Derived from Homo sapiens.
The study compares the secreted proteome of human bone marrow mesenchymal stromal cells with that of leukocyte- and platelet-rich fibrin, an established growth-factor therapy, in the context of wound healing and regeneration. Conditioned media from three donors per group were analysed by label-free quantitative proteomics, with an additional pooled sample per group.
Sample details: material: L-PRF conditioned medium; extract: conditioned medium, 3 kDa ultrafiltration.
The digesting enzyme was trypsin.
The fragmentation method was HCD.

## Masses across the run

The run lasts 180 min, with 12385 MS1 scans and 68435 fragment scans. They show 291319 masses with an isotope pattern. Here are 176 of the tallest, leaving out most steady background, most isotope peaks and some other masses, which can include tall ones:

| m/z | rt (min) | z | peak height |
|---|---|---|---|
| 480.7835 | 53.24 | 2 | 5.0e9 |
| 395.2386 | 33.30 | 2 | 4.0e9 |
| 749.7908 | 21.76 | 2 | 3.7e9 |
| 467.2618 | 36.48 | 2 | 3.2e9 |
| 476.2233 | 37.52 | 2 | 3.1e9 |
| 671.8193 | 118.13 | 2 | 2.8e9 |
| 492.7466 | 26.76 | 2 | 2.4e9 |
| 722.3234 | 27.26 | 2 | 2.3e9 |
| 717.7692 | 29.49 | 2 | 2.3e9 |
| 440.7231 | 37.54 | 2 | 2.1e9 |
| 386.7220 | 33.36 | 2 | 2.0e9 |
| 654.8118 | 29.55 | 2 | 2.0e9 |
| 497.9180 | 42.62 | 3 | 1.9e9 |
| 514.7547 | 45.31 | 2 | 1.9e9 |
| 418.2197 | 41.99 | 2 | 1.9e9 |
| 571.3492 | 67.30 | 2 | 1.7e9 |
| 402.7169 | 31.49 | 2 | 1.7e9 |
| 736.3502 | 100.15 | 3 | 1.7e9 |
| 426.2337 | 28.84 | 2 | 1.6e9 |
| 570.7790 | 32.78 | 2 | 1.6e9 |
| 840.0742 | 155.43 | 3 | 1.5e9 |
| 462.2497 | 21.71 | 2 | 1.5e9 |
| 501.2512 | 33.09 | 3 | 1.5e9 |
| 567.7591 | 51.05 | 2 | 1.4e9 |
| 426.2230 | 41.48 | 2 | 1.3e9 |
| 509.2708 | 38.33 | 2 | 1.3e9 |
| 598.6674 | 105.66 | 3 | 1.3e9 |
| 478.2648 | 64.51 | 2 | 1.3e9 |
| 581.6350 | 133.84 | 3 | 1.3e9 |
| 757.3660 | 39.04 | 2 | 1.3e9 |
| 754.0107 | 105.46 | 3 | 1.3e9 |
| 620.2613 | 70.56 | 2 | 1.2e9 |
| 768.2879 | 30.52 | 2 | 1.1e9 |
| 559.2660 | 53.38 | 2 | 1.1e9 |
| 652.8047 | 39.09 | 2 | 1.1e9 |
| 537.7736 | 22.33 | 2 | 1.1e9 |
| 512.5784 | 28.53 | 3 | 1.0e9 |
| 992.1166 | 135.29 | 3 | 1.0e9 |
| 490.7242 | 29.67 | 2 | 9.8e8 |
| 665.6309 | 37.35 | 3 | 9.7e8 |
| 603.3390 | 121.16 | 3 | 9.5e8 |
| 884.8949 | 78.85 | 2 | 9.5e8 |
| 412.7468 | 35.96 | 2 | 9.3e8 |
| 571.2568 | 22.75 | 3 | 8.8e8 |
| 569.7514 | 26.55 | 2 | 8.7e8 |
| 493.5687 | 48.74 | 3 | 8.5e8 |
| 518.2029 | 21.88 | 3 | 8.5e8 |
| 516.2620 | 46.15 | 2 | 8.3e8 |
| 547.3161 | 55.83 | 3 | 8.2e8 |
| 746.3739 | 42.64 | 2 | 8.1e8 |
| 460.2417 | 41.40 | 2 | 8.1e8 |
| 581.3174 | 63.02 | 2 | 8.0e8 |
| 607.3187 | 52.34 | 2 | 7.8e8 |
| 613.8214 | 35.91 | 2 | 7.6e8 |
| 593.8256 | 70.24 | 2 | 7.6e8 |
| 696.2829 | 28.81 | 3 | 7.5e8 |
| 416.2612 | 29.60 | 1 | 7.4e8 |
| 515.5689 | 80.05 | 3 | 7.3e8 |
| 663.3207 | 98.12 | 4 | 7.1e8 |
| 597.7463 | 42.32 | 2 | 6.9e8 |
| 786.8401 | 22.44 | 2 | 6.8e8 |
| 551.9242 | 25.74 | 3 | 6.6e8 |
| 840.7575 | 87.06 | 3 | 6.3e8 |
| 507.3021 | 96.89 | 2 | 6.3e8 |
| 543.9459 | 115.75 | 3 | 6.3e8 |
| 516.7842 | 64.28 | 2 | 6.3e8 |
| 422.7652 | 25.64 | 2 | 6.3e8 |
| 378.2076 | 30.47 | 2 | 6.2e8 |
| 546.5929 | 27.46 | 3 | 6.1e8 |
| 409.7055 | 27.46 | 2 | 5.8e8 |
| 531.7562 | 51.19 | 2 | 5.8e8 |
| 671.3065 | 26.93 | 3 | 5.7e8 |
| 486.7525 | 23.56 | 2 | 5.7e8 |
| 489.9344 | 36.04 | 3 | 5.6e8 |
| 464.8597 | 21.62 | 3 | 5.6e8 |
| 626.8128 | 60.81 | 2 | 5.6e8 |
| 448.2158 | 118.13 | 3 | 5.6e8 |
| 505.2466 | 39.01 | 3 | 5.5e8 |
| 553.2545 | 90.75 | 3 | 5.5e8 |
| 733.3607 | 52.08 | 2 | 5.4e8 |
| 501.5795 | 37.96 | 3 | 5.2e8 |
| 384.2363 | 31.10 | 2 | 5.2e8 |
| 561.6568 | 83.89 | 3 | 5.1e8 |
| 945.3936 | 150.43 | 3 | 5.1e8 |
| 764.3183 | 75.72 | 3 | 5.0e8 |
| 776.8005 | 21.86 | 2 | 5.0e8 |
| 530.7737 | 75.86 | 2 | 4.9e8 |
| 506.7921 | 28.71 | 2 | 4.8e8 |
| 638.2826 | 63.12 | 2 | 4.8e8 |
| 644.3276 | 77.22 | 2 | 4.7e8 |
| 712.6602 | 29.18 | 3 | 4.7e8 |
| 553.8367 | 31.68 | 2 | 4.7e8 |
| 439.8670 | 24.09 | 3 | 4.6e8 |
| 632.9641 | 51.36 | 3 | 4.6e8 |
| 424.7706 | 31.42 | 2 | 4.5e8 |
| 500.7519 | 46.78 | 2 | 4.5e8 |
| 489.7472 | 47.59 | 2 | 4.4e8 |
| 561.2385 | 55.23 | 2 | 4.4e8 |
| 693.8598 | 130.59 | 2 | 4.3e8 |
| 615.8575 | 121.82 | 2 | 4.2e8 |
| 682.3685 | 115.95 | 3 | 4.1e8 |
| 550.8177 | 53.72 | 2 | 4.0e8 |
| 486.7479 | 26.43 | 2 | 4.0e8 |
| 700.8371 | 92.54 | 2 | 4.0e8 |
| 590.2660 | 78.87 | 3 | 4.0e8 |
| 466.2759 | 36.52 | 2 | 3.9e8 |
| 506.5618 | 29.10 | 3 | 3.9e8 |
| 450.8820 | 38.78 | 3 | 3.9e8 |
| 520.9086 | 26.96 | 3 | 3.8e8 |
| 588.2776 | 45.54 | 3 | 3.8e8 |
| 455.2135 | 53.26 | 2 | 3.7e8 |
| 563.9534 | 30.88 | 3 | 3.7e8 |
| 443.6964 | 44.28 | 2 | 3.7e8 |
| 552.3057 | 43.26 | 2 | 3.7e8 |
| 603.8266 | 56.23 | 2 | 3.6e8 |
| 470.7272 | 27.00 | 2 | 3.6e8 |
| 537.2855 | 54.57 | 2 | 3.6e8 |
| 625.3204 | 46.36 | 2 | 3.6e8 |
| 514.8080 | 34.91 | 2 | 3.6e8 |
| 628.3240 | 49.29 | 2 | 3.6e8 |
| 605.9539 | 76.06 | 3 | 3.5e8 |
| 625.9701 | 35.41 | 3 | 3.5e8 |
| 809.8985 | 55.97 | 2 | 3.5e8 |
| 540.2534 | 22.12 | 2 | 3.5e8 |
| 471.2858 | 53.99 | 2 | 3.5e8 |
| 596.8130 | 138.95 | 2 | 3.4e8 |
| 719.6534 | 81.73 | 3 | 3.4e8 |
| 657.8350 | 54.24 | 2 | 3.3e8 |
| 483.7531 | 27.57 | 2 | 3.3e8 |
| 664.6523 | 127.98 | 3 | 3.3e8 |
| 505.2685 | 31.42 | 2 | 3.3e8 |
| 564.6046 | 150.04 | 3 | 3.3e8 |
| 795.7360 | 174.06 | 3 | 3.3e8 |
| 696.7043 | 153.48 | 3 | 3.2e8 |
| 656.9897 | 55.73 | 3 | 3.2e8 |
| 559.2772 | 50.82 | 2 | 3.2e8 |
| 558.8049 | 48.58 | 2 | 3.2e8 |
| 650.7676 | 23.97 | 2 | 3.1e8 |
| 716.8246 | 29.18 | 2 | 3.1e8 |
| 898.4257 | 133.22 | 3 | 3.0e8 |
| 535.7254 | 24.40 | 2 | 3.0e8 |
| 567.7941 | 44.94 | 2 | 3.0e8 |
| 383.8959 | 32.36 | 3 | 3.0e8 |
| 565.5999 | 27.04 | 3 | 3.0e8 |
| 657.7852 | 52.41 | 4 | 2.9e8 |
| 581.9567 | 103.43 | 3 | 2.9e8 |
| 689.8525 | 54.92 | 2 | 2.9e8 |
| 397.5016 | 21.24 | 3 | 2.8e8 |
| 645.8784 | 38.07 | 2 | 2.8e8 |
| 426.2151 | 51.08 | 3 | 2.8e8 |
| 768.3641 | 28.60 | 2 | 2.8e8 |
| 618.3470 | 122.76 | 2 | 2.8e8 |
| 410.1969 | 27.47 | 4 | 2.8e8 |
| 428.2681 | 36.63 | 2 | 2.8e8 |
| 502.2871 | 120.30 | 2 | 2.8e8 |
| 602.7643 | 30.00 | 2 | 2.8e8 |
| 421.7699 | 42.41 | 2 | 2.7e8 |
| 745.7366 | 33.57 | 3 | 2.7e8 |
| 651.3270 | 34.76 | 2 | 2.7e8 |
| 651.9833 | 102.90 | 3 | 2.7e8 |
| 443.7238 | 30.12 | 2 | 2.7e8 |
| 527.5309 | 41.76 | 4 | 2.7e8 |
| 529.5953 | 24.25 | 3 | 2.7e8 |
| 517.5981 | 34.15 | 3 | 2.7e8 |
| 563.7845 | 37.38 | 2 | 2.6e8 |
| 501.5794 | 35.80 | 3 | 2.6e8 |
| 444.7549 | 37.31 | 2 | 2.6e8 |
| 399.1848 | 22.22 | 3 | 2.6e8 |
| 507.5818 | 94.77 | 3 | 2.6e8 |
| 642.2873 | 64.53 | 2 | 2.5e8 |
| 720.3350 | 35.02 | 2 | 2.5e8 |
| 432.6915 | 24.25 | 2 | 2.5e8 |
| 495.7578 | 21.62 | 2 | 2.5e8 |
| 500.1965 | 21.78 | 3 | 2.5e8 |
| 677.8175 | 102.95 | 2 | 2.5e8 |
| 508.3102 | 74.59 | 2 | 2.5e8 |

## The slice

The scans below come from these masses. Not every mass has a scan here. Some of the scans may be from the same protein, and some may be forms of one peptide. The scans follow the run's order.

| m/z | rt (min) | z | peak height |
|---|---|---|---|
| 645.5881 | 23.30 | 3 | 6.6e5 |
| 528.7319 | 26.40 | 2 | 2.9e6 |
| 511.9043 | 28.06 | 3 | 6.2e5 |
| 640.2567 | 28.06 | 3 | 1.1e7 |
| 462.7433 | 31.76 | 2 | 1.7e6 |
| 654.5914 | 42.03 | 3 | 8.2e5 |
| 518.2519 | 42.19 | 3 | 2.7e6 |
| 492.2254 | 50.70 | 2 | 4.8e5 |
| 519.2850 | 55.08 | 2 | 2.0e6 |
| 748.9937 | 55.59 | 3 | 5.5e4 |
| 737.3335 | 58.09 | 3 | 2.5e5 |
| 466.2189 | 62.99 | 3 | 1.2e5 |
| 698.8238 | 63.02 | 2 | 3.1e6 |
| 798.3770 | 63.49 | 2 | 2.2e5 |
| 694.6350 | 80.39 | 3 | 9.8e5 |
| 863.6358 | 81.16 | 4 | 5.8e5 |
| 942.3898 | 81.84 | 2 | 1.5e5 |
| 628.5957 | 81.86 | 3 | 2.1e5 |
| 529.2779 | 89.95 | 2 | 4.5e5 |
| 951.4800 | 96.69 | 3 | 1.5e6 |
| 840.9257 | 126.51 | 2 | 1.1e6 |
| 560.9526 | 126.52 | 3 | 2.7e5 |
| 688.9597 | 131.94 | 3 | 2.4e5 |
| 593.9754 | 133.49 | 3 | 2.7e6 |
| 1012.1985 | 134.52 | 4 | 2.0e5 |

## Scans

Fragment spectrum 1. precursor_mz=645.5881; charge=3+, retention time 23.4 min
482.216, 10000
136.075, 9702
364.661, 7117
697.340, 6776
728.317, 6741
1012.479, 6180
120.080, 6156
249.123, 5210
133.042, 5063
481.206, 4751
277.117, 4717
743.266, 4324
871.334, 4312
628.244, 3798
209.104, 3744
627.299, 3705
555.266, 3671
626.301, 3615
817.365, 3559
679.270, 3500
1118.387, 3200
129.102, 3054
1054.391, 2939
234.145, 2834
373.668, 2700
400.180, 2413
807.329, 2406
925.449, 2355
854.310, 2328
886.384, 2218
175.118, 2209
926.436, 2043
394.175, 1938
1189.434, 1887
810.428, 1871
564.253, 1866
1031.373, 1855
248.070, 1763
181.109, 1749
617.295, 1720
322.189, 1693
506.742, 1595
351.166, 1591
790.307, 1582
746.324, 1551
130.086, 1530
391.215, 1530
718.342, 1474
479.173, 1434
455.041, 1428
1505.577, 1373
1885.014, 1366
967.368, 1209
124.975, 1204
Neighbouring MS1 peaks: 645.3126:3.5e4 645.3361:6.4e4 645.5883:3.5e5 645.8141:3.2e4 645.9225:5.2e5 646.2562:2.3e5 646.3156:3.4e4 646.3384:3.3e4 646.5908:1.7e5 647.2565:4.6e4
Peptide: HALC[+57.0215]YTASC[+57.0215]QDM[+15.9949]SC[+57.0215]SK (confident, 99%)
Protein: P-selectin (SELP, P16109)
Peak assignments: b4 (482.216) | Imm-Y (136.075) | b6-H2O^2 (364.661) | b6-H2O (728.317) | Imm-C(cam) (133.042) | y4 (481.206) | y6 (743.266) | y7 (871.334) | y5 (628.244) | b2 (209.104) | b7 (817.365) | y6-CH4SO (679.270) | y9 (1118.387) | y1-H2O (129.102) | y9-CH4SO (1054.391) | y2 (234.145) | b6^2 (373.668) | b7-H2O^2 (400.180) | y7-CH4SO (807.329) | y7-NH3 (854.310) | b8-H2O (886.384) | y3 (394.175) | y10 (1189.434) | y8 (1031.373) | internal SC[+57.0215] (248.070) | a2 (181.109) | b3 (322.189) | b6 (746.324) | y1-NH3 (130.086)

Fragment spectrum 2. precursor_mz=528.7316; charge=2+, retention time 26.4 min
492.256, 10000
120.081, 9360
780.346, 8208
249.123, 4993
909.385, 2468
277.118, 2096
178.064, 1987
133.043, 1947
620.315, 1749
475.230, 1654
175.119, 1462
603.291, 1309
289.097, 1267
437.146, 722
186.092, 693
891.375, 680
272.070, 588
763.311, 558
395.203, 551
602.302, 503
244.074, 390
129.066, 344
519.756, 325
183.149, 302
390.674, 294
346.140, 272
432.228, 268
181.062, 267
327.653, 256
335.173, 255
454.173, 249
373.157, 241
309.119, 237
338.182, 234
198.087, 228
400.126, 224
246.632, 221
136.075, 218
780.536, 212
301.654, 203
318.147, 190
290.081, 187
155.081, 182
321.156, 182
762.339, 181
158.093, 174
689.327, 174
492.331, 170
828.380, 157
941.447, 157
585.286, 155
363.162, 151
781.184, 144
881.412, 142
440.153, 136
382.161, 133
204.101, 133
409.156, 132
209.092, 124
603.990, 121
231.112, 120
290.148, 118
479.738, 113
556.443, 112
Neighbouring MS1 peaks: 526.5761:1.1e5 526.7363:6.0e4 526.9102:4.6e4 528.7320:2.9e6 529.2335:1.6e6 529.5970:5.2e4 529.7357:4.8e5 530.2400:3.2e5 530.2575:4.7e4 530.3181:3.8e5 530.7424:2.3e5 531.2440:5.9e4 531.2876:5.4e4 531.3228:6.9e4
Peptide: FEC[+57.0215]QPGYR (confident, 99%)
Protein: P-selectin (SELP, P16109)
Peak assignments: y4 (492.256) | Imm-F (120.081) | y6 (780.346) | a2 (249.123) | y7 (909.385) | b2 (277.118) | Imm-C(cam) (133.043) | y5 (620.315) | y4-NH3 (475.230) | y1 (175.119) | y5-NH3 (603.291) | internal C[+57.0215]Q (289.097) | b3 (437.146) | y7-H2O (891.375) | internal EC[+57.0215]-H2O (272.070) | y3 (395.203) | y6^2 (390.674) | y2 (338.182) | y4^2 (246.632) | Imm-Y (136.075) | internal PGY (318.147) | internal EC[+57.0215] (290.081) | internal PG (155.081) | y2-NH3 (321.156) | y1-NH3 (158.093) | y6-NH3^2 (382.161) | a3 (409.156)

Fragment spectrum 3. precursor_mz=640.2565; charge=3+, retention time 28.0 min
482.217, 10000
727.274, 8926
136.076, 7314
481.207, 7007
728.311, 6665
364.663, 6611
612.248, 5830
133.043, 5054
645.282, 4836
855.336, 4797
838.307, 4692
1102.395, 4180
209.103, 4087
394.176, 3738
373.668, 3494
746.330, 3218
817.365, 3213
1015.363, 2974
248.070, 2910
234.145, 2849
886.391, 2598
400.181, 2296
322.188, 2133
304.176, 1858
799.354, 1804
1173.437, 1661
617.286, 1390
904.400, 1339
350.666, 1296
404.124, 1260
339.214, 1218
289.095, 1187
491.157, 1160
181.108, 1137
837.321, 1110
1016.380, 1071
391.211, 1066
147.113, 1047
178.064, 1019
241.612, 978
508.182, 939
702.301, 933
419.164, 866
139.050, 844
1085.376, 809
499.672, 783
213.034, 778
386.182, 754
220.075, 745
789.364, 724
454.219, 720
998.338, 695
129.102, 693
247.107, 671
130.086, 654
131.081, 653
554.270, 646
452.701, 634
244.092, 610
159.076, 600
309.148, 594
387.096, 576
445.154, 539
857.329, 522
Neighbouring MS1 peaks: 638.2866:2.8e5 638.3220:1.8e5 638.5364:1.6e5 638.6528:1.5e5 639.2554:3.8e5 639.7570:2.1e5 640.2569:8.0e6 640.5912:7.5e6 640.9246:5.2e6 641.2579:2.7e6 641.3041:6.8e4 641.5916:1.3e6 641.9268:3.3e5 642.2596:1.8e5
Relative to scan 1, this peptide measures about 15.99 Da lighter. The peaks in common include that scan's b3, b4, b6, b6^2, b7, y2, y3 and y4. Shifted by that mass: that scan's y5 to 612.248, y6 to 727.274, y7 to 855.336, y8 to 1015.363, y9 to 1102.395.
Peptide: HALC[+57.0215]YTASC[+57.0215]QDMSC[+57.0215]SK (confident, 99%)
Protein: P-selectin (SELP, P16109)
Peak assignments: b4 (482.217) | y6 (727.274) | Imm-Y (136.076) | y4 (481.207) | b6-H2O (728.311) | b6-H2O^2 (364.663) | y5 (612.248) | Imm-C(cam) (133.043) | b5 (645.282) | y7 (855.336) | y7-NH3 (838.307) | y9 (1102.395) | b2 (209.103) | y3 (394.176) | b6^2 (373.668) | b6 (746.330) | b7 (817.365) | y8 (1015.363) | internal SC[+57.0215] (248.070) | y2 (234.145) | b8-H2O (886.391) | b7-H2O^2 (400.181) | b3 (322.188) | b3-H2O (304.176) | b7-H2O (799.354) | y10 (1173.437) | a5 (617.286) | b8 (904.400) | internal C[+57.0215]QD (404.124) | internal C[+57.0215]Q (289.095) | internal SC[+57.0215]QD (491.157) | a2 (181.108) | y7-H2O (837.321) | y1 (147.113) | b4^2 (241.612) | y8^2 (508.182) | y7-H2O^2 (419.164) | y9-NH3 (1085.376) | y8-NH3^2 (499.672) | internal SC[+57.0215]-CO (220.075) | a4 (454.219) | y8-NH3 (998.338) | y1-H2O (129.102) | y1-NH3 (130.086) | internal AS-CO (131.081) | b8^2 (452.701) | internal QD (244.092) | internal AS (159.076)

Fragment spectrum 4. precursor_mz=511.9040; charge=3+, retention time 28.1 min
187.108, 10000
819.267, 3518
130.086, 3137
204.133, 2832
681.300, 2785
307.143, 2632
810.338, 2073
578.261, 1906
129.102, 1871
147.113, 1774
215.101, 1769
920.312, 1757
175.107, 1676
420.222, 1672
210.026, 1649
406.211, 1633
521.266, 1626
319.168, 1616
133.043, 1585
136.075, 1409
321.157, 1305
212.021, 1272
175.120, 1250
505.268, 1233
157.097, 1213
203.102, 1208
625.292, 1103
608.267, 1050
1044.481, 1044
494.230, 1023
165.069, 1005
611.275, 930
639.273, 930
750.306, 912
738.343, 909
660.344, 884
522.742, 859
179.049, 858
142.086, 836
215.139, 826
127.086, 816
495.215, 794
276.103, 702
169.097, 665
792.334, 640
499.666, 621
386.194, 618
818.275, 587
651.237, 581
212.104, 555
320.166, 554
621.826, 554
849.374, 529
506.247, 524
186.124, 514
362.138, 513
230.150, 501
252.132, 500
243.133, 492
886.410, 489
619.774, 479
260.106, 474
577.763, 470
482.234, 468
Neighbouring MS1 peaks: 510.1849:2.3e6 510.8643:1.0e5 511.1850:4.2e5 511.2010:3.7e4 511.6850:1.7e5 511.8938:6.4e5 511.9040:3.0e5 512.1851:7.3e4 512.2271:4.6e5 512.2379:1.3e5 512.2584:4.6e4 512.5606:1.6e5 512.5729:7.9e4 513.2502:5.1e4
Peptide: LEGPNNVEC[+57.0215]TTSGR (confident, 99%)
Protein: P-selectin (SELP, P16109)
Peak assignments: y6 (681.300) | y7 (810.338) | y4 (420.222) | y5 (521.266) | y3 (319.168) | Imm-C(cam) (133.043) | y1 (175.120) | b6 (625.292) | b6-NH3 (608.267) | b5-NH3 (494.230) | a2 (215.139) | y7-H2O (792.334) | y5-H2O^2 (252.132) | b2 (243.133)
Further peaks fit a co-eluting peptide: DVM[+15.9949]QGTDEHVVC[+57.0215]K, 3+, precursor 511.89. Ions: y1 (147.113) | b2 (215.101) | y2 (307.143) | b3 (362.138) | y3 (406.211) | y7 (886.410) | y9 (1044.481)

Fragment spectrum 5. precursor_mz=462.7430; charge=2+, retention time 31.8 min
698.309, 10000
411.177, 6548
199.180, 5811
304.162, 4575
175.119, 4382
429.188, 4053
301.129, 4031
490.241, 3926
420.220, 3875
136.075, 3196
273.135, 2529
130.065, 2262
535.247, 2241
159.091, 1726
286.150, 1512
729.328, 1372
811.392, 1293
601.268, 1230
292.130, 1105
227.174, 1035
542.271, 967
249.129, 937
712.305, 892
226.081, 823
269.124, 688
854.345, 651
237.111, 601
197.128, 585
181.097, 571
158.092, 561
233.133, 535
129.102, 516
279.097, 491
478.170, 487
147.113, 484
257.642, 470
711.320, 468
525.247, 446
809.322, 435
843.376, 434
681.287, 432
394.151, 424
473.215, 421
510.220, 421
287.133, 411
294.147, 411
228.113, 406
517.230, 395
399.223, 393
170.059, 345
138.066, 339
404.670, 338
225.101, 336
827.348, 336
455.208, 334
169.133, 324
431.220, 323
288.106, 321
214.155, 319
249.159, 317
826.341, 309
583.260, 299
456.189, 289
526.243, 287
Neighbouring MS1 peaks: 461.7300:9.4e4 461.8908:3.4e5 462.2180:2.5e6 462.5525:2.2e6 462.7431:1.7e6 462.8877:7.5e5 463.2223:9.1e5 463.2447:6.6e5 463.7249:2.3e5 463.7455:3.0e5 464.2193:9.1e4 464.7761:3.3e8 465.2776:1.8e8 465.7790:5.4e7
Peptide: LIYDASSR (confident, 99%)
Protein: Immunoglobulin kappa variable 3D-20 (IGKV3D-20, A0A0C4DH25)
Peak assignments: y6 (698.309) | a2 (199.180) | y1 (175.119) | y4 (420.220) | Imm-Y (136.075) | y5 (535.247) | y7 (811.392) | b2 (227.174) | y1-NH3 (158.092) | y6-NH3 (681.287)

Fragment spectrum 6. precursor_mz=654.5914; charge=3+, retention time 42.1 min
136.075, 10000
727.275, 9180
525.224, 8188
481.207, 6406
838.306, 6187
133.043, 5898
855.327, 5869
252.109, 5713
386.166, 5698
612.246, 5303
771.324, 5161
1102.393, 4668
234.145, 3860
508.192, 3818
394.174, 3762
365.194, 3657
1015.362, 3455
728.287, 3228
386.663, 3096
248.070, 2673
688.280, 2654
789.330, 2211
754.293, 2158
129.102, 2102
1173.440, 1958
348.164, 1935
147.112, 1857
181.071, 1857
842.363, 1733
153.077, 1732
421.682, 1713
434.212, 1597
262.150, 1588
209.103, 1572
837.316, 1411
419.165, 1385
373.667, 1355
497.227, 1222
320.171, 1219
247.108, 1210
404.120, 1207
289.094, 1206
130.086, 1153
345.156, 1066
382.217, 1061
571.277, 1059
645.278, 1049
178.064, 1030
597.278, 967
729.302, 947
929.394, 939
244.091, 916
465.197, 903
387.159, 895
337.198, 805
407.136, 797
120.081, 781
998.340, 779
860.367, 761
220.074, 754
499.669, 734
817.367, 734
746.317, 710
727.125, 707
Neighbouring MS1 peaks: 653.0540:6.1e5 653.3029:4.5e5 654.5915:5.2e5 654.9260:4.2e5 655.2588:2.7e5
Against scan 3, this peptide measures about 43.00 Da heavier. Shared peaks include scan 3's y4, y5, y6, y7, y8, y8^2, y9 and y10. Shifted by that mass: scan 3's b2 to 252.109, b3 to 365.194, b4 to 525.224, b5 to 688.280, b6 to 789.330.
Peptide: [+43.0058]-HALC[+57.0215]YTASC[+57.0215]QDMSC[+57.0215]SK (leaning, 75%)
Protein: P-selectin (SELP, P16109), if the peptide is right
Peak assignments: Imm-Y (136.075) | y6 (727.275) | b4 (525.224) | y4 (481.207) | y7-NH3 (838.306) | Imm-C(cam) (133.043) | y7 (855.327) | b2 (252.109) | b6-H2O^2 (386.166) | y5 (612.246) | b6-H2O (771.324) | y9 (1102.393) | y2 (234.145) | y8^2 (508.192) | y3 (394.174) | b3 (365.194) | y8 (1015.362) | internal SC[+57.0215] (248.070) | b5 (688.280) | b6 (789.330) | y1-H2O (129.102) | y10 (1173.440) | y1 (147.112) | b1 (181.071) | b7-H2O (842.363) | a1 (153.077) | b7-H2O^2 (421.682) | y7-H2O (837.316) | y7-H2O^2 (419.165) | a4 (497.227) | internal C[+57.0215]QD (404.120) | internal C[+57.0215]Q (289.094) | y1-NH3 (130.086) | internal ALC[+57.0215] (345.156) | b8-H2O (929.394) | internal QD (244.091) | b8-H2O^2 (465.197) | a3 (337.198) | y8-NH3 (998.340) | b7 (860.367) | internal SC[+57.0215]-CO (220.074) | y8-NH3^2 (499.669)

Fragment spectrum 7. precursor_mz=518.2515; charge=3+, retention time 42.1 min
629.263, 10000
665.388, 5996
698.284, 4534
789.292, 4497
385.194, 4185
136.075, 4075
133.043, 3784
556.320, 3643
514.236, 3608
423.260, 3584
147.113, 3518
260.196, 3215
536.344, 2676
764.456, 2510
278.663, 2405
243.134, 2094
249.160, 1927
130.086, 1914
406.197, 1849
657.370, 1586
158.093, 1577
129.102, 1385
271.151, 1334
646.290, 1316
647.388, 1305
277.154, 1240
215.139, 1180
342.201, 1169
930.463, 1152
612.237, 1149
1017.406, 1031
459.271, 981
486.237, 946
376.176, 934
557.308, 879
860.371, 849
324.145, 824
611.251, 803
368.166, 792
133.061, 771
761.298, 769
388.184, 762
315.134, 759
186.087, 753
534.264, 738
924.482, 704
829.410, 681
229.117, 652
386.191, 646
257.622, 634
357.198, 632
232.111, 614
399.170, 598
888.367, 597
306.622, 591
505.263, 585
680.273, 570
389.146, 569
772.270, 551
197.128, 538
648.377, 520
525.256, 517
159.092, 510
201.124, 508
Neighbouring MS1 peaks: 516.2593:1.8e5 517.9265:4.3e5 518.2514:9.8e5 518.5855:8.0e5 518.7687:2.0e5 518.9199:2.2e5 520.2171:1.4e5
Peptide: RNNEDC[+57.0215]VEIYIK (confident, 99%)
Protein: P-selectin (SELP, P16109)
Peak assignments: b5 (629.263) | y5 (665.388) | b6 (789.292) | b3 (385.194) | Imm-Y (136.075) | Imm-C(cam) (133.043) | b4 (514.236) | y3 (423.260) | y1 (147.113) | y2 (260.196) | y4 (536.344) | y6 (764.456) | internal EI (243.134) | internal IY-CO (249.160) | y1-NH3 (130.086) | internal EIY (406.197) | y1-H2O (129.102) | b2 (271.151) | internal IY (277.154) | internal EI-CO (215.139) | internal VEI (342.201) | b5-NH3 (612.237) | b8 (1017.406) | a7 (860.371) | b5-H2O (611.251) | b3-NH3 (368.166) | a6 (761.298) | internal EIY-H2O (388.184) | b5^2 (315.134) | y7 (924.482) | internal VE (229.117) | b4^2 (257.622) | a3 (357.198) | b7 (888.367) | b5-NH3^2 (306.622) | internal VEIY (505.263) | internal C[+57.0215]VE (389.146) | b6-NH3 (772.270) | internal VE-CO (201.124)

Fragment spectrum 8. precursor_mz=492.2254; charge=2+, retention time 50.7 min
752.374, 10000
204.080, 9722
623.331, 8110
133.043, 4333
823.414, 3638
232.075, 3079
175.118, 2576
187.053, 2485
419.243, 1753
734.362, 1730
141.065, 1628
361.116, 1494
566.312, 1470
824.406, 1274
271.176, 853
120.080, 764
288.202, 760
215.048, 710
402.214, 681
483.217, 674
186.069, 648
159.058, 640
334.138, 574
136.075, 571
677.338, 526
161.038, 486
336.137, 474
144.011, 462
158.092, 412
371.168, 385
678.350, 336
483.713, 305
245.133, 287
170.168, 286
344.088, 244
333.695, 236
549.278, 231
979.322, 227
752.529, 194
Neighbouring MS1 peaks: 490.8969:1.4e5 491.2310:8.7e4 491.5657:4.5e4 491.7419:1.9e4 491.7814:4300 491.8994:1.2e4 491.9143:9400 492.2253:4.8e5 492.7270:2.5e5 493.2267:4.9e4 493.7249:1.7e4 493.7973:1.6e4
Peptide: C[+57.0215]AEGFMLR (confident, 99%)
Protein: P-selectin (SELP, P16109)
Peak assignments: y6 (752.374) | a2 (204.080) | y5 (623.331) | a1 (133.043) | y7 (823.414) | b2 (232.075) | y1 (175.118) | y3 (419.243) | y6-H2O (734.362) | b3 (361.116) | y4 (566.312) | y2-NH3 (271.176) | Imm-F (120.080) | y2 (288.202) | y3-NH3 (402.214) | precursor-H2O^2 (483.217) | internal EGF (334.138) | internal GFM (336.137) | y1-NH3 (158.092) | precursor-NH3^2 (483.713) | internal ML (245.133) | y4-NH3 (549.278)

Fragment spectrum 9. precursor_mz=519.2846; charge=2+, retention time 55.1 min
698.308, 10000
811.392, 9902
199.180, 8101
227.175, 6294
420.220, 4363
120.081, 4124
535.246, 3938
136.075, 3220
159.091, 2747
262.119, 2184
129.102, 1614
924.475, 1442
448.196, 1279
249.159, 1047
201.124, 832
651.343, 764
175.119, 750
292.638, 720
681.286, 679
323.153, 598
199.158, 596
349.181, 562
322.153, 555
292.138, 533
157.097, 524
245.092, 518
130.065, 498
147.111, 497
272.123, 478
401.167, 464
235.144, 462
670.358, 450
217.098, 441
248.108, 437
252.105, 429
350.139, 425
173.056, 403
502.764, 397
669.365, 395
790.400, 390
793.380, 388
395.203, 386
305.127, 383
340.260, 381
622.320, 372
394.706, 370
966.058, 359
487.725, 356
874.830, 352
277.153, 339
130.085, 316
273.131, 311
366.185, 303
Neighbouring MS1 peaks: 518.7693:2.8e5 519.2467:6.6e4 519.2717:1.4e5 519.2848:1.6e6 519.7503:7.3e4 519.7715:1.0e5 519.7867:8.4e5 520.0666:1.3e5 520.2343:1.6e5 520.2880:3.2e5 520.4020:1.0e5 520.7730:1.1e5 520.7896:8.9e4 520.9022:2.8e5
Relative to scan 5, the neutral mass is about 113.08 Da heavier. Recurring here: that scan's b2, y1, y4, y5, y6 and y7.
Peptide: LLIYDASSR (confident, 99%)
Protein: Immunoglobulin kappa variable 3D-20 (IGKV3D-20, A0A0C4DH25)
Peak assignments: y6 (698.308) | y7 (811.392) | a2 (199.180) | b2 (227.175) | y4 (420.220) | y5 (535.246) | Imm-Y (136.075) | y8 (924.475) | internal IY-CO (249.159) | y1 (175.119) | y6-NH3 (681.286) | y3 (349.181) | y7-H2O (793.380) | b3 (340.260) | internal IY (277.153)

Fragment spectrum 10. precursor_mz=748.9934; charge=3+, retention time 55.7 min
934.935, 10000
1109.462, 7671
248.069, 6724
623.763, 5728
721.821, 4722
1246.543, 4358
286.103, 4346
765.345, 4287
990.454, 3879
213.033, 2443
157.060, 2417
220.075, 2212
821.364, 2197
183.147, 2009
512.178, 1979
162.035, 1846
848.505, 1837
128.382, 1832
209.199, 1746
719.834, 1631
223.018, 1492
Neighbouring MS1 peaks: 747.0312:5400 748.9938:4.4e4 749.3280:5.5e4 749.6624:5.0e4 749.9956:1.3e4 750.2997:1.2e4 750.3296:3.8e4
Peptide: SC[+57.0215]EPLESPVHGSMDC[+57.0215]SPSLR (fairly confident, 90%)
Protein: P-selectin (SELP, P16109)
Peak assignments: y17^2 (934.935) | y10 (1109.462) | b2 (248.069) | y11^2 (623.763) | y13^2 (721.821) | y11 (1246.543) | y14^2 (765.345) | y18-H2O^2 (990.454) | a2 (220.075) | y15-NH3^2 (821.364)

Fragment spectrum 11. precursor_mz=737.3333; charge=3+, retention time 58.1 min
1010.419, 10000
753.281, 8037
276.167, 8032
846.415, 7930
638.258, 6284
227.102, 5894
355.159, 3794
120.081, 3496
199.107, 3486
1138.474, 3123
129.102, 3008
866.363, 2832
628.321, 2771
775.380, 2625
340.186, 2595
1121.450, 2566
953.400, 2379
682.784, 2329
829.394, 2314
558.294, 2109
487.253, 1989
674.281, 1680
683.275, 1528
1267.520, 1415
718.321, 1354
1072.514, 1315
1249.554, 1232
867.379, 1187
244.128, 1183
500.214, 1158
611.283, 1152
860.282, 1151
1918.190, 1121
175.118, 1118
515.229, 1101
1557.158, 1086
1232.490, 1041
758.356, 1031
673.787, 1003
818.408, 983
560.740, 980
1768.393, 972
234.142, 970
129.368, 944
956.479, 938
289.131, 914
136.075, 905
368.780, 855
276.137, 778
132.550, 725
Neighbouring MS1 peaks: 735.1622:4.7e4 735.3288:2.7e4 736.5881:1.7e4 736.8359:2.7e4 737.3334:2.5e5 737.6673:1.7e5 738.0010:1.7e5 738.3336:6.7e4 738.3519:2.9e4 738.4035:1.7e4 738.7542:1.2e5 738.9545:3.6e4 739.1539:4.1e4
Peptide: KC[+57.0215]PELFAPEQGSLDC[+57.0215]SDTR (confident, 99%)
Protein: P-selectin (SELP, P16109)
Peak assignments: y9 (1010.419) | y6 (753.281) | y2 (276.167) | b7 (846.415) | y5 (638.258) | internal PE (227.102) | internal PEQ (355.159) | Imm-F (120.081) | internal PE-CO (199.107) | y10 (1138.474) | y7 (866.363) | b5 (628.321) | b6 (775.380) | internal PEL (340.186) | y10-NH3 (1121.450) | y8 (953.400) | y12^2 (682.784) | b7-NH3 (829.394) | internal PELFA (558.294) | internal PELF (487.253) | y12-NH3^2 (674.281) | y11 (1267.520) | y13^2 (718.321) | b9 (1072.514) | internal C[+57.0215]PEL (500.214) | b5-NH3 (611.283) | y1 (175.118) | b4 (515.229) | b6-NH3 (758.356) | y12-H2O^2 (673.787) | y10-H2O^2 (560.740) | b2 (289.131)

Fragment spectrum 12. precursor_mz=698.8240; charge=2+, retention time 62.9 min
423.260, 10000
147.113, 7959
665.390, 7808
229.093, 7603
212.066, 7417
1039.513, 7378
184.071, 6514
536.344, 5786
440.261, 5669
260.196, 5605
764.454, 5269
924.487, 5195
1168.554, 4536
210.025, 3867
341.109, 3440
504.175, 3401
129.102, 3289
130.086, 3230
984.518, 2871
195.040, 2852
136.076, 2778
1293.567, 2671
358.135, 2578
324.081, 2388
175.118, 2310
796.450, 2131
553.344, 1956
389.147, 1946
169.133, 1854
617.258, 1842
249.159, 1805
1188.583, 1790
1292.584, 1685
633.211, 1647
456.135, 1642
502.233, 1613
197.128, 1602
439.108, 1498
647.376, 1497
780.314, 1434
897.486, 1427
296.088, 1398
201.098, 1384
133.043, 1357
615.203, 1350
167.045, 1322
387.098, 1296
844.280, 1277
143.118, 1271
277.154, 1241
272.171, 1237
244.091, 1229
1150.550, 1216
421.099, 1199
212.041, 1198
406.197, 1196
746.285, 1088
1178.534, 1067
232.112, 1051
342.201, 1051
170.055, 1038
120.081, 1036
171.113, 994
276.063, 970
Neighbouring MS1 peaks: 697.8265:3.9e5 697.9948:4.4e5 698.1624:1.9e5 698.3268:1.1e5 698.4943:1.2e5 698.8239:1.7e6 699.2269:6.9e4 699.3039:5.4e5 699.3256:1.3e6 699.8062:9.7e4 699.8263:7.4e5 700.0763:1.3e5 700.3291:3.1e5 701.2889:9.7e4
Against scan 7, this peptide measures about 156.10 Da lighter. The peaks in common include scan 7's y1, y2, y3, y4, y5, y6 and y7. Moved by the same mass: scan 7's b3 to 229.093 (b2 here), b4 to 358.135 (b3 here).
Peptide: NNEDC[+57.0215]VEIYIK (confident, 99%)
Protein: P-selectin (SELP, P16109)
Peak assignments: y3 (423.260) | y1 (147.113) | y5 (665.390) | b2 (229.093) | b2-NH3 (212.066) | y8 (1039.513) | y4 (536.344) | y2 (260.196) | y6 (764.454) | y7 (924.487) | y9 (1168.554) | b3-NH3 (341.109) | internal EDC[+57.0215]V (504.175) | y1-H2O (129.102) | y1-NH3 (130.086) | Imm-Y (136.076) | b3 (358.135) | internal C[+57.0215]VE (389.147) | internal IY-CO (249.159) | b4-NH3 (456.135) | internal C[+57.0215]VEI (502.233) | y5-H2O (647.376) | a2 (201.098) | Imm-C(cam) (133.043) | b7-NH3 (844.280) | internal IY (277.154) | internal NE (244.091) | y9-H2O (1150.550) | internal EIY (406.197) | internal VEI (342.201) | internal DC[+57.0215] (276.063)

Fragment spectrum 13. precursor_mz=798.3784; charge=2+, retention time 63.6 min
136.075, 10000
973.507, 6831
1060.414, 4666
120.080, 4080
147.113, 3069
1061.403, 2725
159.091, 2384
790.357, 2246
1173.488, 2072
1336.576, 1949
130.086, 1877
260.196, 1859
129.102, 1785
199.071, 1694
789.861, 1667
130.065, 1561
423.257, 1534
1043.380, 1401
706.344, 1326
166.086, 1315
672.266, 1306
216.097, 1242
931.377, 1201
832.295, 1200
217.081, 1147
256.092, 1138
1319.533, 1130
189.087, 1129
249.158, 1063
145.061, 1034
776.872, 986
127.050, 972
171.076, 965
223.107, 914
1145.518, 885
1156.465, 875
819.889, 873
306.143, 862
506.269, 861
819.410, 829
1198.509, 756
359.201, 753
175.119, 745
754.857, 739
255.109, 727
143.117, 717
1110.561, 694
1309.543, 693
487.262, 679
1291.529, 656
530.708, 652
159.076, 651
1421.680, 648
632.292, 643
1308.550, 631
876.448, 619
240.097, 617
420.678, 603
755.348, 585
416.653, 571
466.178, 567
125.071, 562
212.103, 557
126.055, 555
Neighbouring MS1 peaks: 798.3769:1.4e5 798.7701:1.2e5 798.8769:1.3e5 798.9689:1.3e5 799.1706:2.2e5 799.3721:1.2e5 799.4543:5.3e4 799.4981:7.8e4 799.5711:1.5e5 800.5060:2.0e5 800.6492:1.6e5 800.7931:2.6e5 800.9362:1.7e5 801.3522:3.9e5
Peptide: [+43.0058]-RNNEDC[+57.0215]VEIYIK (tentative, 50%)
Protein: P-selectin (SELP, P16109), if the peptide is right
Peak assignments: Imm-Y (136.075) | b8 (1060.414) | y1 (147.113) | precursor-NH3^2 isotope (790.357) | b9 (1173.488) | b10 (1336.576) | y1-NH3 (130.086) | y2 (260.196) | y1-H2O (129.102) | precursor-NH3^2 (789.861) | y3 (423.257) | b8-NH3 (1043.380) | b5 (672.266) | b7 (931.377) | b6 (832.295) | b10-NH3 (1319.533) | b9-NH3 (1156.465) | b8^2 (530.708) | b6^2 (416.653)

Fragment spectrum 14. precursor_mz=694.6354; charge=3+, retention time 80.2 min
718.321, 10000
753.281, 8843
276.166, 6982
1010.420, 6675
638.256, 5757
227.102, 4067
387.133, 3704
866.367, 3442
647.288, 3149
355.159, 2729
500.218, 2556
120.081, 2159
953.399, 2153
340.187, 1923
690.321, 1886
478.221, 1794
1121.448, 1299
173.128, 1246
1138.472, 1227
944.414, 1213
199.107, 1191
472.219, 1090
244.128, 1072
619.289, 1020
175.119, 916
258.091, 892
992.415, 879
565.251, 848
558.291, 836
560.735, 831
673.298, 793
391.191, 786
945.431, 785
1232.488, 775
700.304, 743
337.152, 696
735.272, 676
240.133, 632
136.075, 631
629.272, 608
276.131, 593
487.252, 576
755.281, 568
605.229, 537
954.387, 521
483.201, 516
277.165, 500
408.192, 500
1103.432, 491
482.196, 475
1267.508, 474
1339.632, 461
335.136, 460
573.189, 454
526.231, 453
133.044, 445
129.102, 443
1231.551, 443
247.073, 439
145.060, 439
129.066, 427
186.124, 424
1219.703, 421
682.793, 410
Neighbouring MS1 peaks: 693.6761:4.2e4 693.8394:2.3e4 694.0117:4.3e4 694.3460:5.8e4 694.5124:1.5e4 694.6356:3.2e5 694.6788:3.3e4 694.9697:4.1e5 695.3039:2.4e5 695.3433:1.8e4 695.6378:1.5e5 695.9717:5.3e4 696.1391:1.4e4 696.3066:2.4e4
Compared with scan 11, the neutral mass is about 128.09 Da lighter. Shared peaks include scan 11's y5, y6, y7, y8, y9, y10, y11 and y12^2. Shifted by that mass: that scan's b4 to 387.133 (b3 here), b5 to 500.218 (b4 here), b6 to 647.288 (b5 here), b7 to 718.321 (b6 here), b9 to 944.414 (b8 here).
Peptide: C[+57.0215]PELFAPEQGSLDC[+57.0215]SDTR (confident, 99%)
Protein: P-selectin (SELP, P16109)
Peak assignments: b6 (718.321) | y6 (753.281) | y2 (276.166) | y9 (1010.420) | y5 (638.256) | internal PE (227.102) | b3 (387.133) | y7 (866.367) | b5 (647.288) | internal PEQ (355.159) | b4 (500.218) | Imm-F (120.081) | y8 (953.399) | internal PEL (340.187) | y4 (478.221) | y10-NH3 (1121.448) | y10 (1138.472) | b8 (944.414) | internal PE-CO (199.107) | a4 (472.219) | a5 (619.289) | y1 (175.119) | b2 (258.091) | y9-H2O (992.415) | internal PELFA (558.291) | y10-H2O^2 (560.735) | y3 (391.191) | b6-H2O (700.304) | internal PEQ-H2O (337.152) | y6-H2O (735.272) | b5-H2O (629.272) | internal PELF (487.252) | y11 (1267.508) | a1 (133.044) | internal GS (145.060) | y12^2 (682.793)

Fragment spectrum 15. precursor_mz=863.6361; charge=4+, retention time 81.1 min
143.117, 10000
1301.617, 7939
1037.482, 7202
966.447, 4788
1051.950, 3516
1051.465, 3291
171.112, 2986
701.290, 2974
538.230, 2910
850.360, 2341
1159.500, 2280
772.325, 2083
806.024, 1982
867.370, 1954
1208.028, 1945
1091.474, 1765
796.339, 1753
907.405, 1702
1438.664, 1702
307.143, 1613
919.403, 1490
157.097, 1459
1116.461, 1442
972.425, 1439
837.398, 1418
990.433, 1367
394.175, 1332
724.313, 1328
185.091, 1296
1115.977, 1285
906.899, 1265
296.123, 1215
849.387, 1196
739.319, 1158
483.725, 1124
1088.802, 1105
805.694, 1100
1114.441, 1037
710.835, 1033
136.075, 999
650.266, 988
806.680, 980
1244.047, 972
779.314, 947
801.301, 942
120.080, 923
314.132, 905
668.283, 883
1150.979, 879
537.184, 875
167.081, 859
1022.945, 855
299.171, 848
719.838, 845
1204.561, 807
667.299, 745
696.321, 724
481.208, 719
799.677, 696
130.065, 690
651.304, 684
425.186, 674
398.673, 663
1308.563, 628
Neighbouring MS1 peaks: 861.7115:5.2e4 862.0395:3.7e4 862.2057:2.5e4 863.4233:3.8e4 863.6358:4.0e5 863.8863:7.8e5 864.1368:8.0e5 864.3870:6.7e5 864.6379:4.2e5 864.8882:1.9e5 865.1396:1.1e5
Peptide: AVQC[+57.0215]QHLEAPSEGTMDC[+57.0215]VHPLTAFAYGSSC[+57.0215]K (confident, 99%)
Protein: P-selectin (SELP, P16109)
Peak assignments: a2 (143.117) | y12 (1301.617) | b9 (1037.482) | b8 (966.447) | y19^2 (1051.465) | b2 (171.112) | y6 (701.290) | y5 (538.230) | y21^2 (1159.500) | y7 (772.325) | y22^3 isotope (806.024) | y22^2 (1208.028) | y10 (1091.474) | y16^2 isotope (907.405) | y13 (1438.664) | y2 (307.143) | y8 (919.403) | internal PS-CO (157.097) | y17^2 (972.425) | b7 (837.398) | y9 (990.433) | y3 (394.175) | b6 (724.313) | internal PS (185.091) | y20^2 (1115.977) | y16^2 (906.899) | internal PSE-H2O (296.123) | y15^2 (849.387) | b8^2 (483.725) | y22^3 (805.694) | y13-H2O^2 (710.835) | Imm-Y (136.075) | Imm-F (120.080) | internal PSE (314.132) | y21-NH3^2 (1150.979) | internal PS-H2O (167.081) | y18^2 (1022.945) | b3 (299.171) | y13^2 (719.838) | y11 (1204.561) | b12-NH3^2 (667.299) | a6 (696.321) | y4 (481.208) | y12^2 (651.304)

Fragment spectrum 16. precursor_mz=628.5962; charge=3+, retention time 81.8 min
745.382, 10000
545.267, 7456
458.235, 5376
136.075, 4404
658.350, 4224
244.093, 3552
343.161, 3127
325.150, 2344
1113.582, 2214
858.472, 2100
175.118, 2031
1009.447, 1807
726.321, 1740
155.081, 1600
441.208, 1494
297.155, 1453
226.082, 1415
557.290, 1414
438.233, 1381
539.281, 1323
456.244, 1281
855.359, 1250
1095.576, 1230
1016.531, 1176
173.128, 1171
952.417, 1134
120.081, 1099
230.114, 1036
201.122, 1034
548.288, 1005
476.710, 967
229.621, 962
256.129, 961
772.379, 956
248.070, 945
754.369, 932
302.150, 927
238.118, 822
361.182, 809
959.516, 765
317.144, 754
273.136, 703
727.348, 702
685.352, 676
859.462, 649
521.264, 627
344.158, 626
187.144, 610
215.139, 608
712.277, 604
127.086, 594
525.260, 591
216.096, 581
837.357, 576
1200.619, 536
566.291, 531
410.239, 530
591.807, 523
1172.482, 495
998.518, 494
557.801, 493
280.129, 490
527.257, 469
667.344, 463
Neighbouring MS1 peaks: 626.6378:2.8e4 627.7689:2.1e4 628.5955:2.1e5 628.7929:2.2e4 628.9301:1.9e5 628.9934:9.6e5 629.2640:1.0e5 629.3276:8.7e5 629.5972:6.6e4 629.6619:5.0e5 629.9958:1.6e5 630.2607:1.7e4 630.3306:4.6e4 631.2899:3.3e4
Peptide: SC[+57.0215]YPGFYGPEC[+57.0215]EYVR (confident, 99%)
Protein: P-selectin (SELP, P16109)
Peak assignments: Imm-Y (136.075) | y1 (175.118) | y8 (1009.447) | y5 (726.321) | y6 (855.359) | y7 (952.417) | Imm-F (120.081) | y4-H2O (548.288) | y7^2 (476.710) | b2 (248.070) | b6 (712.277) | y6-H2O (837.357) | y4 (566.291) | y9 (1172.482)

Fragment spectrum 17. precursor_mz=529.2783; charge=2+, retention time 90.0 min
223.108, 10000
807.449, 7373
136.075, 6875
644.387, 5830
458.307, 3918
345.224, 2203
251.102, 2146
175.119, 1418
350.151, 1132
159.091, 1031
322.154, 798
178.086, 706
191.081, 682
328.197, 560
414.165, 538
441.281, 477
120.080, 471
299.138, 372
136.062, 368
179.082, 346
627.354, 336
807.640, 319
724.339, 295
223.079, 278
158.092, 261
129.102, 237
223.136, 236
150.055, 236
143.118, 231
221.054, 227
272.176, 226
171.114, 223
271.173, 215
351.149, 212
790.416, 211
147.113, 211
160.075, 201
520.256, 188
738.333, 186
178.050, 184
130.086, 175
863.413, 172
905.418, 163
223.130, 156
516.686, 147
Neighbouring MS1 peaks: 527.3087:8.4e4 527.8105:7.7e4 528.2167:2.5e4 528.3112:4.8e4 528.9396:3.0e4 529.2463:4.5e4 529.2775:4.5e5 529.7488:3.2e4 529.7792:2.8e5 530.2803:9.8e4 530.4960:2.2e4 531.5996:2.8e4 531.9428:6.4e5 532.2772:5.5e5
Peptide: SYYWIGIR (confident, 99%)
Protein: P-selectin (SELP, P16109) (or a close relative)
Peak assignments: a2 (223.108) | y6 (807.449) | Imm-Y (136.075) | y5 (644.387) | y4 (458.307) | y3 (345.224) | b2 (251.102) | y1 (175.119) | internal YW (350.151) | Imm-W (159.091) | internal YW-CO (322.154) | y3-NH3 (328.197) | b3 (414.165) | y4-NH3 (441.281) | y5-NH3 (627.354) | y1-NH3 (158.092) | internal IG-CO (143.118) | internal IG (171.114) | y2-NH3 (271.173) | y6-NH3 (790.416) | internal YWIG (520.256)

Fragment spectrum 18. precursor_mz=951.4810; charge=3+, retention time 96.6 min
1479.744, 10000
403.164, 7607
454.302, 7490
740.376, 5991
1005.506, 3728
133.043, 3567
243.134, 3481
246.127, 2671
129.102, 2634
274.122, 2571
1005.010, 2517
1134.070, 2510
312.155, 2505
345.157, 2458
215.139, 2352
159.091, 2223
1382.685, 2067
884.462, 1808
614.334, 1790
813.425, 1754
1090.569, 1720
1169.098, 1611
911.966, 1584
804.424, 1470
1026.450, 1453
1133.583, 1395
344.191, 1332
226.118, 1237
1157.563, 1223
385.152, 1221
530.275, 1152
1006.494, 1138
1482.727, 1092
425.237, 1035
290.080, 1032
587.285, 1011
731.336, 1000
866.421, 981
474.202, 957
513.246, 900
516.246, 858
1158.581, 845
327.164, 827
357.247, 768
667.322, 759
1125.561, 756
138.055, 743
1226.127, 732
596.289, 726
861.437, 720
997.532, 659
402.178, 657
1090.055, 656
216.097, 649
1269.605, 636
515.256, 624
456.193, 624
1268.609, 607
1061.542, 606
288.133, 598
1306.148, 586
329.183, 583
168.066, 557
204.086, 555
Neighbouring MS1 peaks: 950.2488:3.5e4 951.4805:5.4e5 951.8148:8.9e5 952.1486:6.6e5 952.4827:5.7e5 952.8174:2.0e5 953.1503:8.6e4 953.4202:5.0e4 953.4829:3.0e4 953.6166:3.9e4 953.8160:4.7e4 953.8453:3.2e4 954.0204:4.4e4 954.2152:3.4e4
Peptide: LEC[+57.0215]LASGIWTNKPPQC[+57.0215]LAAQC[+57.0215]PPLK (confident, 99%)
Protein: P-selectin (SELP, P16109)
Peak assignments: y13 (1479.744) | b3 (403.164) | y4 (454.302) | y13^2 (740.376) | y17^2 isotope (1005.506) | Imm-C(cam) (133.043) | b2 (243.134) | internal C[+57.0215]L-CO (246.127) | y1-H2O (129.102) | internal C[+57.0215]L (274.122) | y17^2 (1005.010) | internal C[+57.0215]LA (345.157) | a2 (215.139) | Imm-W (159.091) | y12 (1382.685) | y8 (884.462) | y5 (614.334) | y7 (813.425) | y21^2 (1169.098) | y16^2 (911.966) | y14^2 (804.424) | y20^2 (1133.583) | internal TNK (344.191) | internal PQ (226.118) | y10 (1157.563) | b3-H2O (385.152) | internal EC[+57.0215] (290.080) | b5 (587.285) | b7 (731.336) | internal EC[+57.0215]LA (474.202) | b4 (516.246) | y3 (357.247) | internal PPQC[+57.0215]LA (667.322) | internal PPQC[+57.0215]L (596.289) | y15^2 (861.437) | y9 (997.532) | internal WTN (402.178) | y19^2 (1090.055) | internal TN (216.097) | y11-NH3 isotope (1269.605) | y11-NH3 (1268.609) | y18^2 (1061.542) | internal WT (288.133) | internal LASG (329.183)

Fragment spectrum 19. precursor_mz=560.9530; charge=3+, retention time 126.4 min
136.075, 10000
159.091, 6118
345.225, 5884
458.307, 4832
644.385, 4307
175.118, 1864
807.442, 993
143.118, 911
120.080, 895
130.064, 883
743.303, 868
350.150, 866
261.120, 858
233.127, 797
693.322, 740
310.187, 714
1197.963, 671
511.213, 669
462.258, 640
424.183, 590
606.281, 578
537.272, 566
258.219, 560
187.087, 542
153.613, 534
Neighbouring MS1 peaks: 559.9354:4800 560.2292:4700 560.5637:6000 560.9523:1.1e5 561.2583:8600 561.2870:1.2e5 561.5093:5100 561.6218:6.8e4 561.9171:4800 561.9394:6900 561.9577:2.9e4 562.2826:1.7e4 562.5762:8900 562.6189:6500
Against scan 17, the neutral mass is about 623.30 Da heavier. Shared peaks include that scan's y1, y3, y4, y5 and y6.
Peptide: LPYYSSYYWIGIR (confident, 99%)
Protein: P-selectin (SELP, P16109)
Peak assignments: Imm-Y (136.075) | Imm-W (159.091) | y3 (345.225) | y4 (458.307) | y5 (644.385) | y1 (175.118) | y6 (807.442) | internal YW (350.150) | internal PY (261.120) | internal PY-CO (233.127) | b6-H2O (693.322) | internal PYYS (511.213) | internal PYY (424.183) | b5-H2O (606.281) | b4 (537.272)

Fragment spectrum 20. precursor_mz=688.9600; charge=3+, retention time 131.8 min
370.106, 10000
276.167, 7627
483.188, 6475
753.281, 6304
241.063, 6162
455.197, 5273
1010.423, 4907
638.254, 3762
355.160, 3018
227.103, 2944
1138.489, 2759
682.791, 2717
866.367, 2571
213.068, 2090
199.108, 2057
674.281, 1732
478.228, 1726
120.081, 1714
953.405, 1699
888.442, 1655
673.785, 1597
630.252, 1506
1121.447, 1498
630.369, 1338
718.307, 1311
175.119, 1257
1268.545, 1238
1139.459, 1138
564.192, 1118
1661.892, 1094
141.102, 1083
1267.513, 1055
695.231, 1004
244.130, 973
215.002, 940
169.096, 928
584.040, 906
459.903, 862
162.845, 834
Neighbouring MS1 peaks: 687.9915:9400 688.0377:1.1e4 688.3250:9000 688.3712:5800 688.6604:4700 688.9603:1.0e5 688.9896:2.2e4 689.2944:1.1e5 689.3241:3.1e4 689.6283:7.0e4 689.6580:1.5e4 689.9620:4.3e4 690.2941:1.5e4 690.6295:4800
Relative to scan 14, this peptide measures about 17.03 Da lighter. The peaks in common include scan 14's y5, y6, y7, y8, y9, y10, y11 and y12^2. Shifted by that mass: that scan's b2 to 241.063, b3 to 370.106, b4 to 483.188, b5 to 630.252.
Peptide: C[+39.9949]PELFAPEQGSLDC[+57.0215]SDTR (leaning, 75%)
Protein: P-selectin (SELP, P16109), if the peptide is right
Peak assignments: b3 (370.106) | y2 (276.167) | b4 (483.188) | y6 (753.281) | b2 (241.063) | a4 (455.197) | y9 (1010.423) | y5 (638.254) | internal PEQ (355.160) | internal PE (227.103) | y10 (1138.489) | y12^2 (682.791) | y7 (866.367) | a2 (213.068) | internal PE-CO (199.108) | y12-NH3^2 (674.281) | y4 (478.228) | Imm-F (120.081) | y8 (953.405) | y12-H2O^2 (673.785) | b5 (630.252) | y10-NH3 (1121.447) | y13^2 (718.307) | y1 (175.119) | internal AP-CO (141.102) | y11 (1267.513) | internal AP (169.096)

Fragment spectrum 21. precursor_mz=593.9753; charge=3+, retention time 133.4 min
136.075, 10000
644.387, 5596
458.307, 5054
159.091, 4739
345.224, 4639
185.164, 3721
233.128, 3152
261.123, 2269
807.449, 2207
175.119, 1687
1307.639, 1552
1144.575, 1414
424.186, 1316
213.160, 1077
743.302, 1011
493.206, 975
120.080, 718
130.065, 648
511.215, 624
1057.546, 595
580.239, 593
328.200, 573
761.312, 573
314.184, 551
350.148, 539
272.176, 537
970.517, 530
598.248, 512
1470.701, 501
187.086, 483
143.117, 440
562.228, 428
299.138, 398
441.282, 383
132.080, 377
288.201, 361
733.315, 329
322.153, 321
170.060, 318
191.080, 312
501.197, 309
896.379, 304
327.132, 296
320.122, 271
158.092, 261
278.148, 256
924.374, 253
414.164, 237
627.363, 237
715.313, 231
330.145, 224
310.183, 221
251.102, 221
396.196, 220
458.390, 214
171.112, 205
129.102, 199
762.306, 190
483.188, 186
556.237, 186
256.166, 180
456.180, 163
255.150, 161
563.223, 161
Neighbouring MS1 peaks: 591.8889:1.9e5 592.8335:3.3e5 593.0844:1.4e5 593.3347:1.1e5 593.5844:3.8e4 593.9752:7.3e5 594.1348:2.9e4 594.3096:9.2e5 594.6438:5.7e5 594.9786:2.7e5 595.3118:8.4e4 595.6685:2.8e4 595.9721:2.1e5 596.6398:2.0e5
Compared with scan 19, this peptide measures about 99.07 Da heavier. Shared peaks include that scan's y1, y3, y4, y5 and y6.
Peptide: VLPYYSSYYWIGIR (confident, 99%)
Protein: P-selectin (SELP, P16109)
Peak assignments: Imm-Y (136.075) | y5 (644.387) | y4 (458.307) | Imm-W (159.091) | y3 (345.224) | a2 (185.164) | internal PY-CO (233.128) | internal PY (261.123) | y6 (807.449) | y1 (175.119) | y10 (1307.639) | y9 (1144.575) | internal PYY (424.186) | b2 (213.160) | internal PYYS (511.215) | y8 (1057.546) | y3-NH3 (328.200) | internal PYYSSY (761.312) | y5-NH3^2 (314.184) | internal YW (350.148) | y7 (970.517) | internal PYYSS (598.248) | y11 (1470.701) | internal IG-CO (143.117) | internal YY-CO (299.138) | y4-NH3 (441.282) | y2 (288.201) | internal YW-CO (322.153) | internal YYSS (501.197) | internal YY (327.132) | y1-NH3 (158.092) | internal YYS (414.164) | y5-NH3 (627.363) | internal YS (251.102) | internal IG (171.112)

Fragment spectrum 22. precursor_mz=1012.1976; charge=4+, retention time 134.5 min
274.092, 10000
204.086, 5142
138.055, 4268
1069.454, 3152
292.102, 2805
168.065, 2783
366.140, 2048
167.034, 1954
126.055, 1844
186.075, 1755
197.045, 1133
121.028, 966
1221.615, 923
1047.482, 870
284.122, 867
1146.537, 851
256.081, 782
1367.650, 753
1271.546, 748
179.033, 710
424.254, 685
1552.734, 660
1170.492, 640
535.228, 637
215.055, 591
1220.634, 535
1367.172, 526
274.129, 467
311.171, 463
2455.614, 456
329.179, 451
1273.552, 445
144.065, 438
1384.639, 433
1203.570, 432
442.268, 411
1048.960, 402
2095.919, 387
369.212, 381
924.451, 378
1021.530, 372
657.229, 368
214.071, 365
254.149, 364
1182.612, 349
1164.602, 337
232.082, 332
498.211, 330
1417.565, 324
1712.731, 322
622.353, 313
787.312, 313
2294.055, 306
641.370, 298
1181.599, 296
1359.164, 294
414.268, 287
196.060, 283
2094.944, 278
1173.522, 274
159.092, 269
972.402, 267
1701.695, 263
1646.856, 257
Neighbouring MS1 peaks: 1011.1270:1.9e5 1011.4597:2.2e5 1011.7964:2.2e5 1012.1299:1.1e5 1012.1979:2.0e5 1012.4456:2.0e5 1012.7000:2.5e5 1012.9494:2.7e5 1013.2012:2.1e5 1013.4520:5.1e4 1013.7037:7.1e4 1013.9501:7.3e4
Peptide: GIASLPTPGVQC[+57.0215]PALTTPGQGTMYC[+57.0215]R with O-linked sugar of composition HexNAc2Hex2NeuAc2 (+1312.455 Da); the site is not settled (fairly confident, 90%)
Protein: P-selectin (SELP, P16109)
Peak assignments: NeuAc-H2O oxonium (274.092) | HexNAc oxonium (204.086) | HexNAc fragment oxonium (138.055) | y9 (1069.454) | NeuAc oxonium (292.102) | HexNAc-2H2O oxonium (168.065) | HexHexNAc oxonium (366.140) | HexNAc-H2O oxonium (186.075) | y19^2 (1047.482) | y21^2 (1146.537) | y11 (1271.546) | b5-H2O (424.254) | y14 (1552.734) | y10 (1170.492) | y9^2 (535.228) | Y0^2 (1367.172) | b4-H2O (311.171) | b4 (329.179) | HexNAc fragment oxonium (144.065) | y12 (1384.639) | b5 (442.268) | internal ASLP (369.212) | HexHexNAcNeuAc oxonium (657.229) | internal PGV (254.149) | b12 isotope (1182.612) | y3 (498.211) | y15 (1712.731) | b7-H2O (622.353) | y6 (787.312) | b12 (1181.599) | a5 (414.268) | y8 (972.402) | b17-H2O (1646.856)

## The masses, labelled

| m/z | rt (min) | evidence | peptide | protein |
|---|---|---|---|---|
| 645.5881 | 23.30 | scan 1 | HALC[+57.0215]YTASC[+57.0215]QDM[+15.9949]SC[+57.0215]SK | SELP |
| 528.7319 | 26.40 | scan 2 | FEC[+57.0215]QPGYR | SELP |
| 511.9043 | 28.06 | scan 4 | LEGPNNVEC[+57.0215]TTSGR | SELP |
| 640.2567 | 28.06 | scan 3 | HALC[+57.0215]YTASC[+57.0215]QDMSC[+57.0215]SK | SELP |
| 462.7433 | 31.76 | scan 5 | LIYDASSR | IGKV3D-20 |
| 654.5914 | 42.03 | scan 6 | [+43.0058]-HALC[+57.0215]YTASC[+57.0215]QDMSC[+57.0215]SK (uncertain) | SELP, if the peptide is right |
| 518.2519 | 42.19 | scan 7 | RNNEDC[+57.0215]VEIYIK | SELP |
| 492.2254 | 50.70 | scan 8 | C[+57.0215]AEGFMLR | SELP |
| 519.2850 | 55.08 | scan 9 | LLIYDASSR | IGKV3D-20 |
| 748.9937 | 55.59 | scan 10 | SC[+57.0215]EPLESPVHGSMDC[+57.0215]SPSLR | SELP |
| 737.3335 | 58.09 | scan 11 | KC[+57.0215]PELFAPEQGSLDC[+57.0215]SDTR | SELP |
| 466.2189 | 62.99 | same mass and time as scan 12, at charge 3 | NNEDC[+57.0215]VEIYIK | SELP |
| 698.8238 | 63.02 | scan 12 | NNEDC[+57.0215]VEIYIK | SELP |
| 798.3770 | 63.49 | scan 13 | [+43.0058]-RNNEDC[+57.0215]VEIYIK (only a guess) | SELP, if the peptide is right |
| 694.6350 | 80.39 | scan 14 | C[+57.0215]PELFAPEQGSLDC[+57.0215]SDTR | SELP |
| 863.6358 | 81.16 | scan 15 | AVQC[+57.0215]QHLEAPSEGTMDC[+57.0215]VHPLTAFAYGSSC[+57.0215]K | SELP |
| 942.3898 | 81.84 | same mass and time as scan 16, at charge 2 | SC[+57.0215]YPGFYGPEC[+57.0215]EYVR | SELP |
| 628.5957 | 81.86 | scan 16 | SC[+57.0215]YPGFYGPEC[+57.0215]EYVR | SELP |
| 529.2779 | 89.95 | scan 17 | SYYWIGIR | SELP (or a close relative) |
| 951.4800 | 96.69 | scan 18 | LEC[+57.0215]LASGIWTNKPPQC[+57.0215]LAAQC[+57.0215]PPLK | SELP |
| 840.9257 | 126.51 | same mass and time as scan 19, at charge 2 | LPYYSSYYWIGIR | SELP |
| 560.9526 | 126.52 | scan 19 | LPYYSSYYWIGIR | SELP |
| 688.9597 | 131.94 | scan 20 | C[+39.9949]PELFAPEQGSLDC[+57.0215]SDTR (uncertain) | SELP, if the peptide is right |
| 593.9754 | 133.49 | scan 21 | VLPYYSSYYWIGIR | SELP |
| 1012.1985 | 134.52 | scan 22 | GIASLPTPGVQC[+57.0215]PALTTPGQGTMYC[+57.0215]R with O-linked sugar of composition HexNAc2Hex2NeuAc2 (+1312.455 Da); the site is not settled | SELP |

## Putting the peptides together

- Scans 1, 2, 3, 4, 7, 8, 10, 11, 12, 14, 15, 16, 17, 18, 19, 21 and 22: 16 peptides of P-selectin (SELP, P16109). These scans cover residues 82-95, 126-137, 155-170, 184-198, 242-266, 321-359, 385-404, 416-423, 571-589, 608-621 and 631-656 of its 830 residues. 1 of the peptides could also come from a close relative. Scans 6, 13 and 20 may belong here too.
- Scans 5 and 9: 2 peptides of Immunoglobulin kappa variable 3D-20 (IGKV3D-20, A0A0C4DH25). These scans cover residues 67-75 of its 116 residues.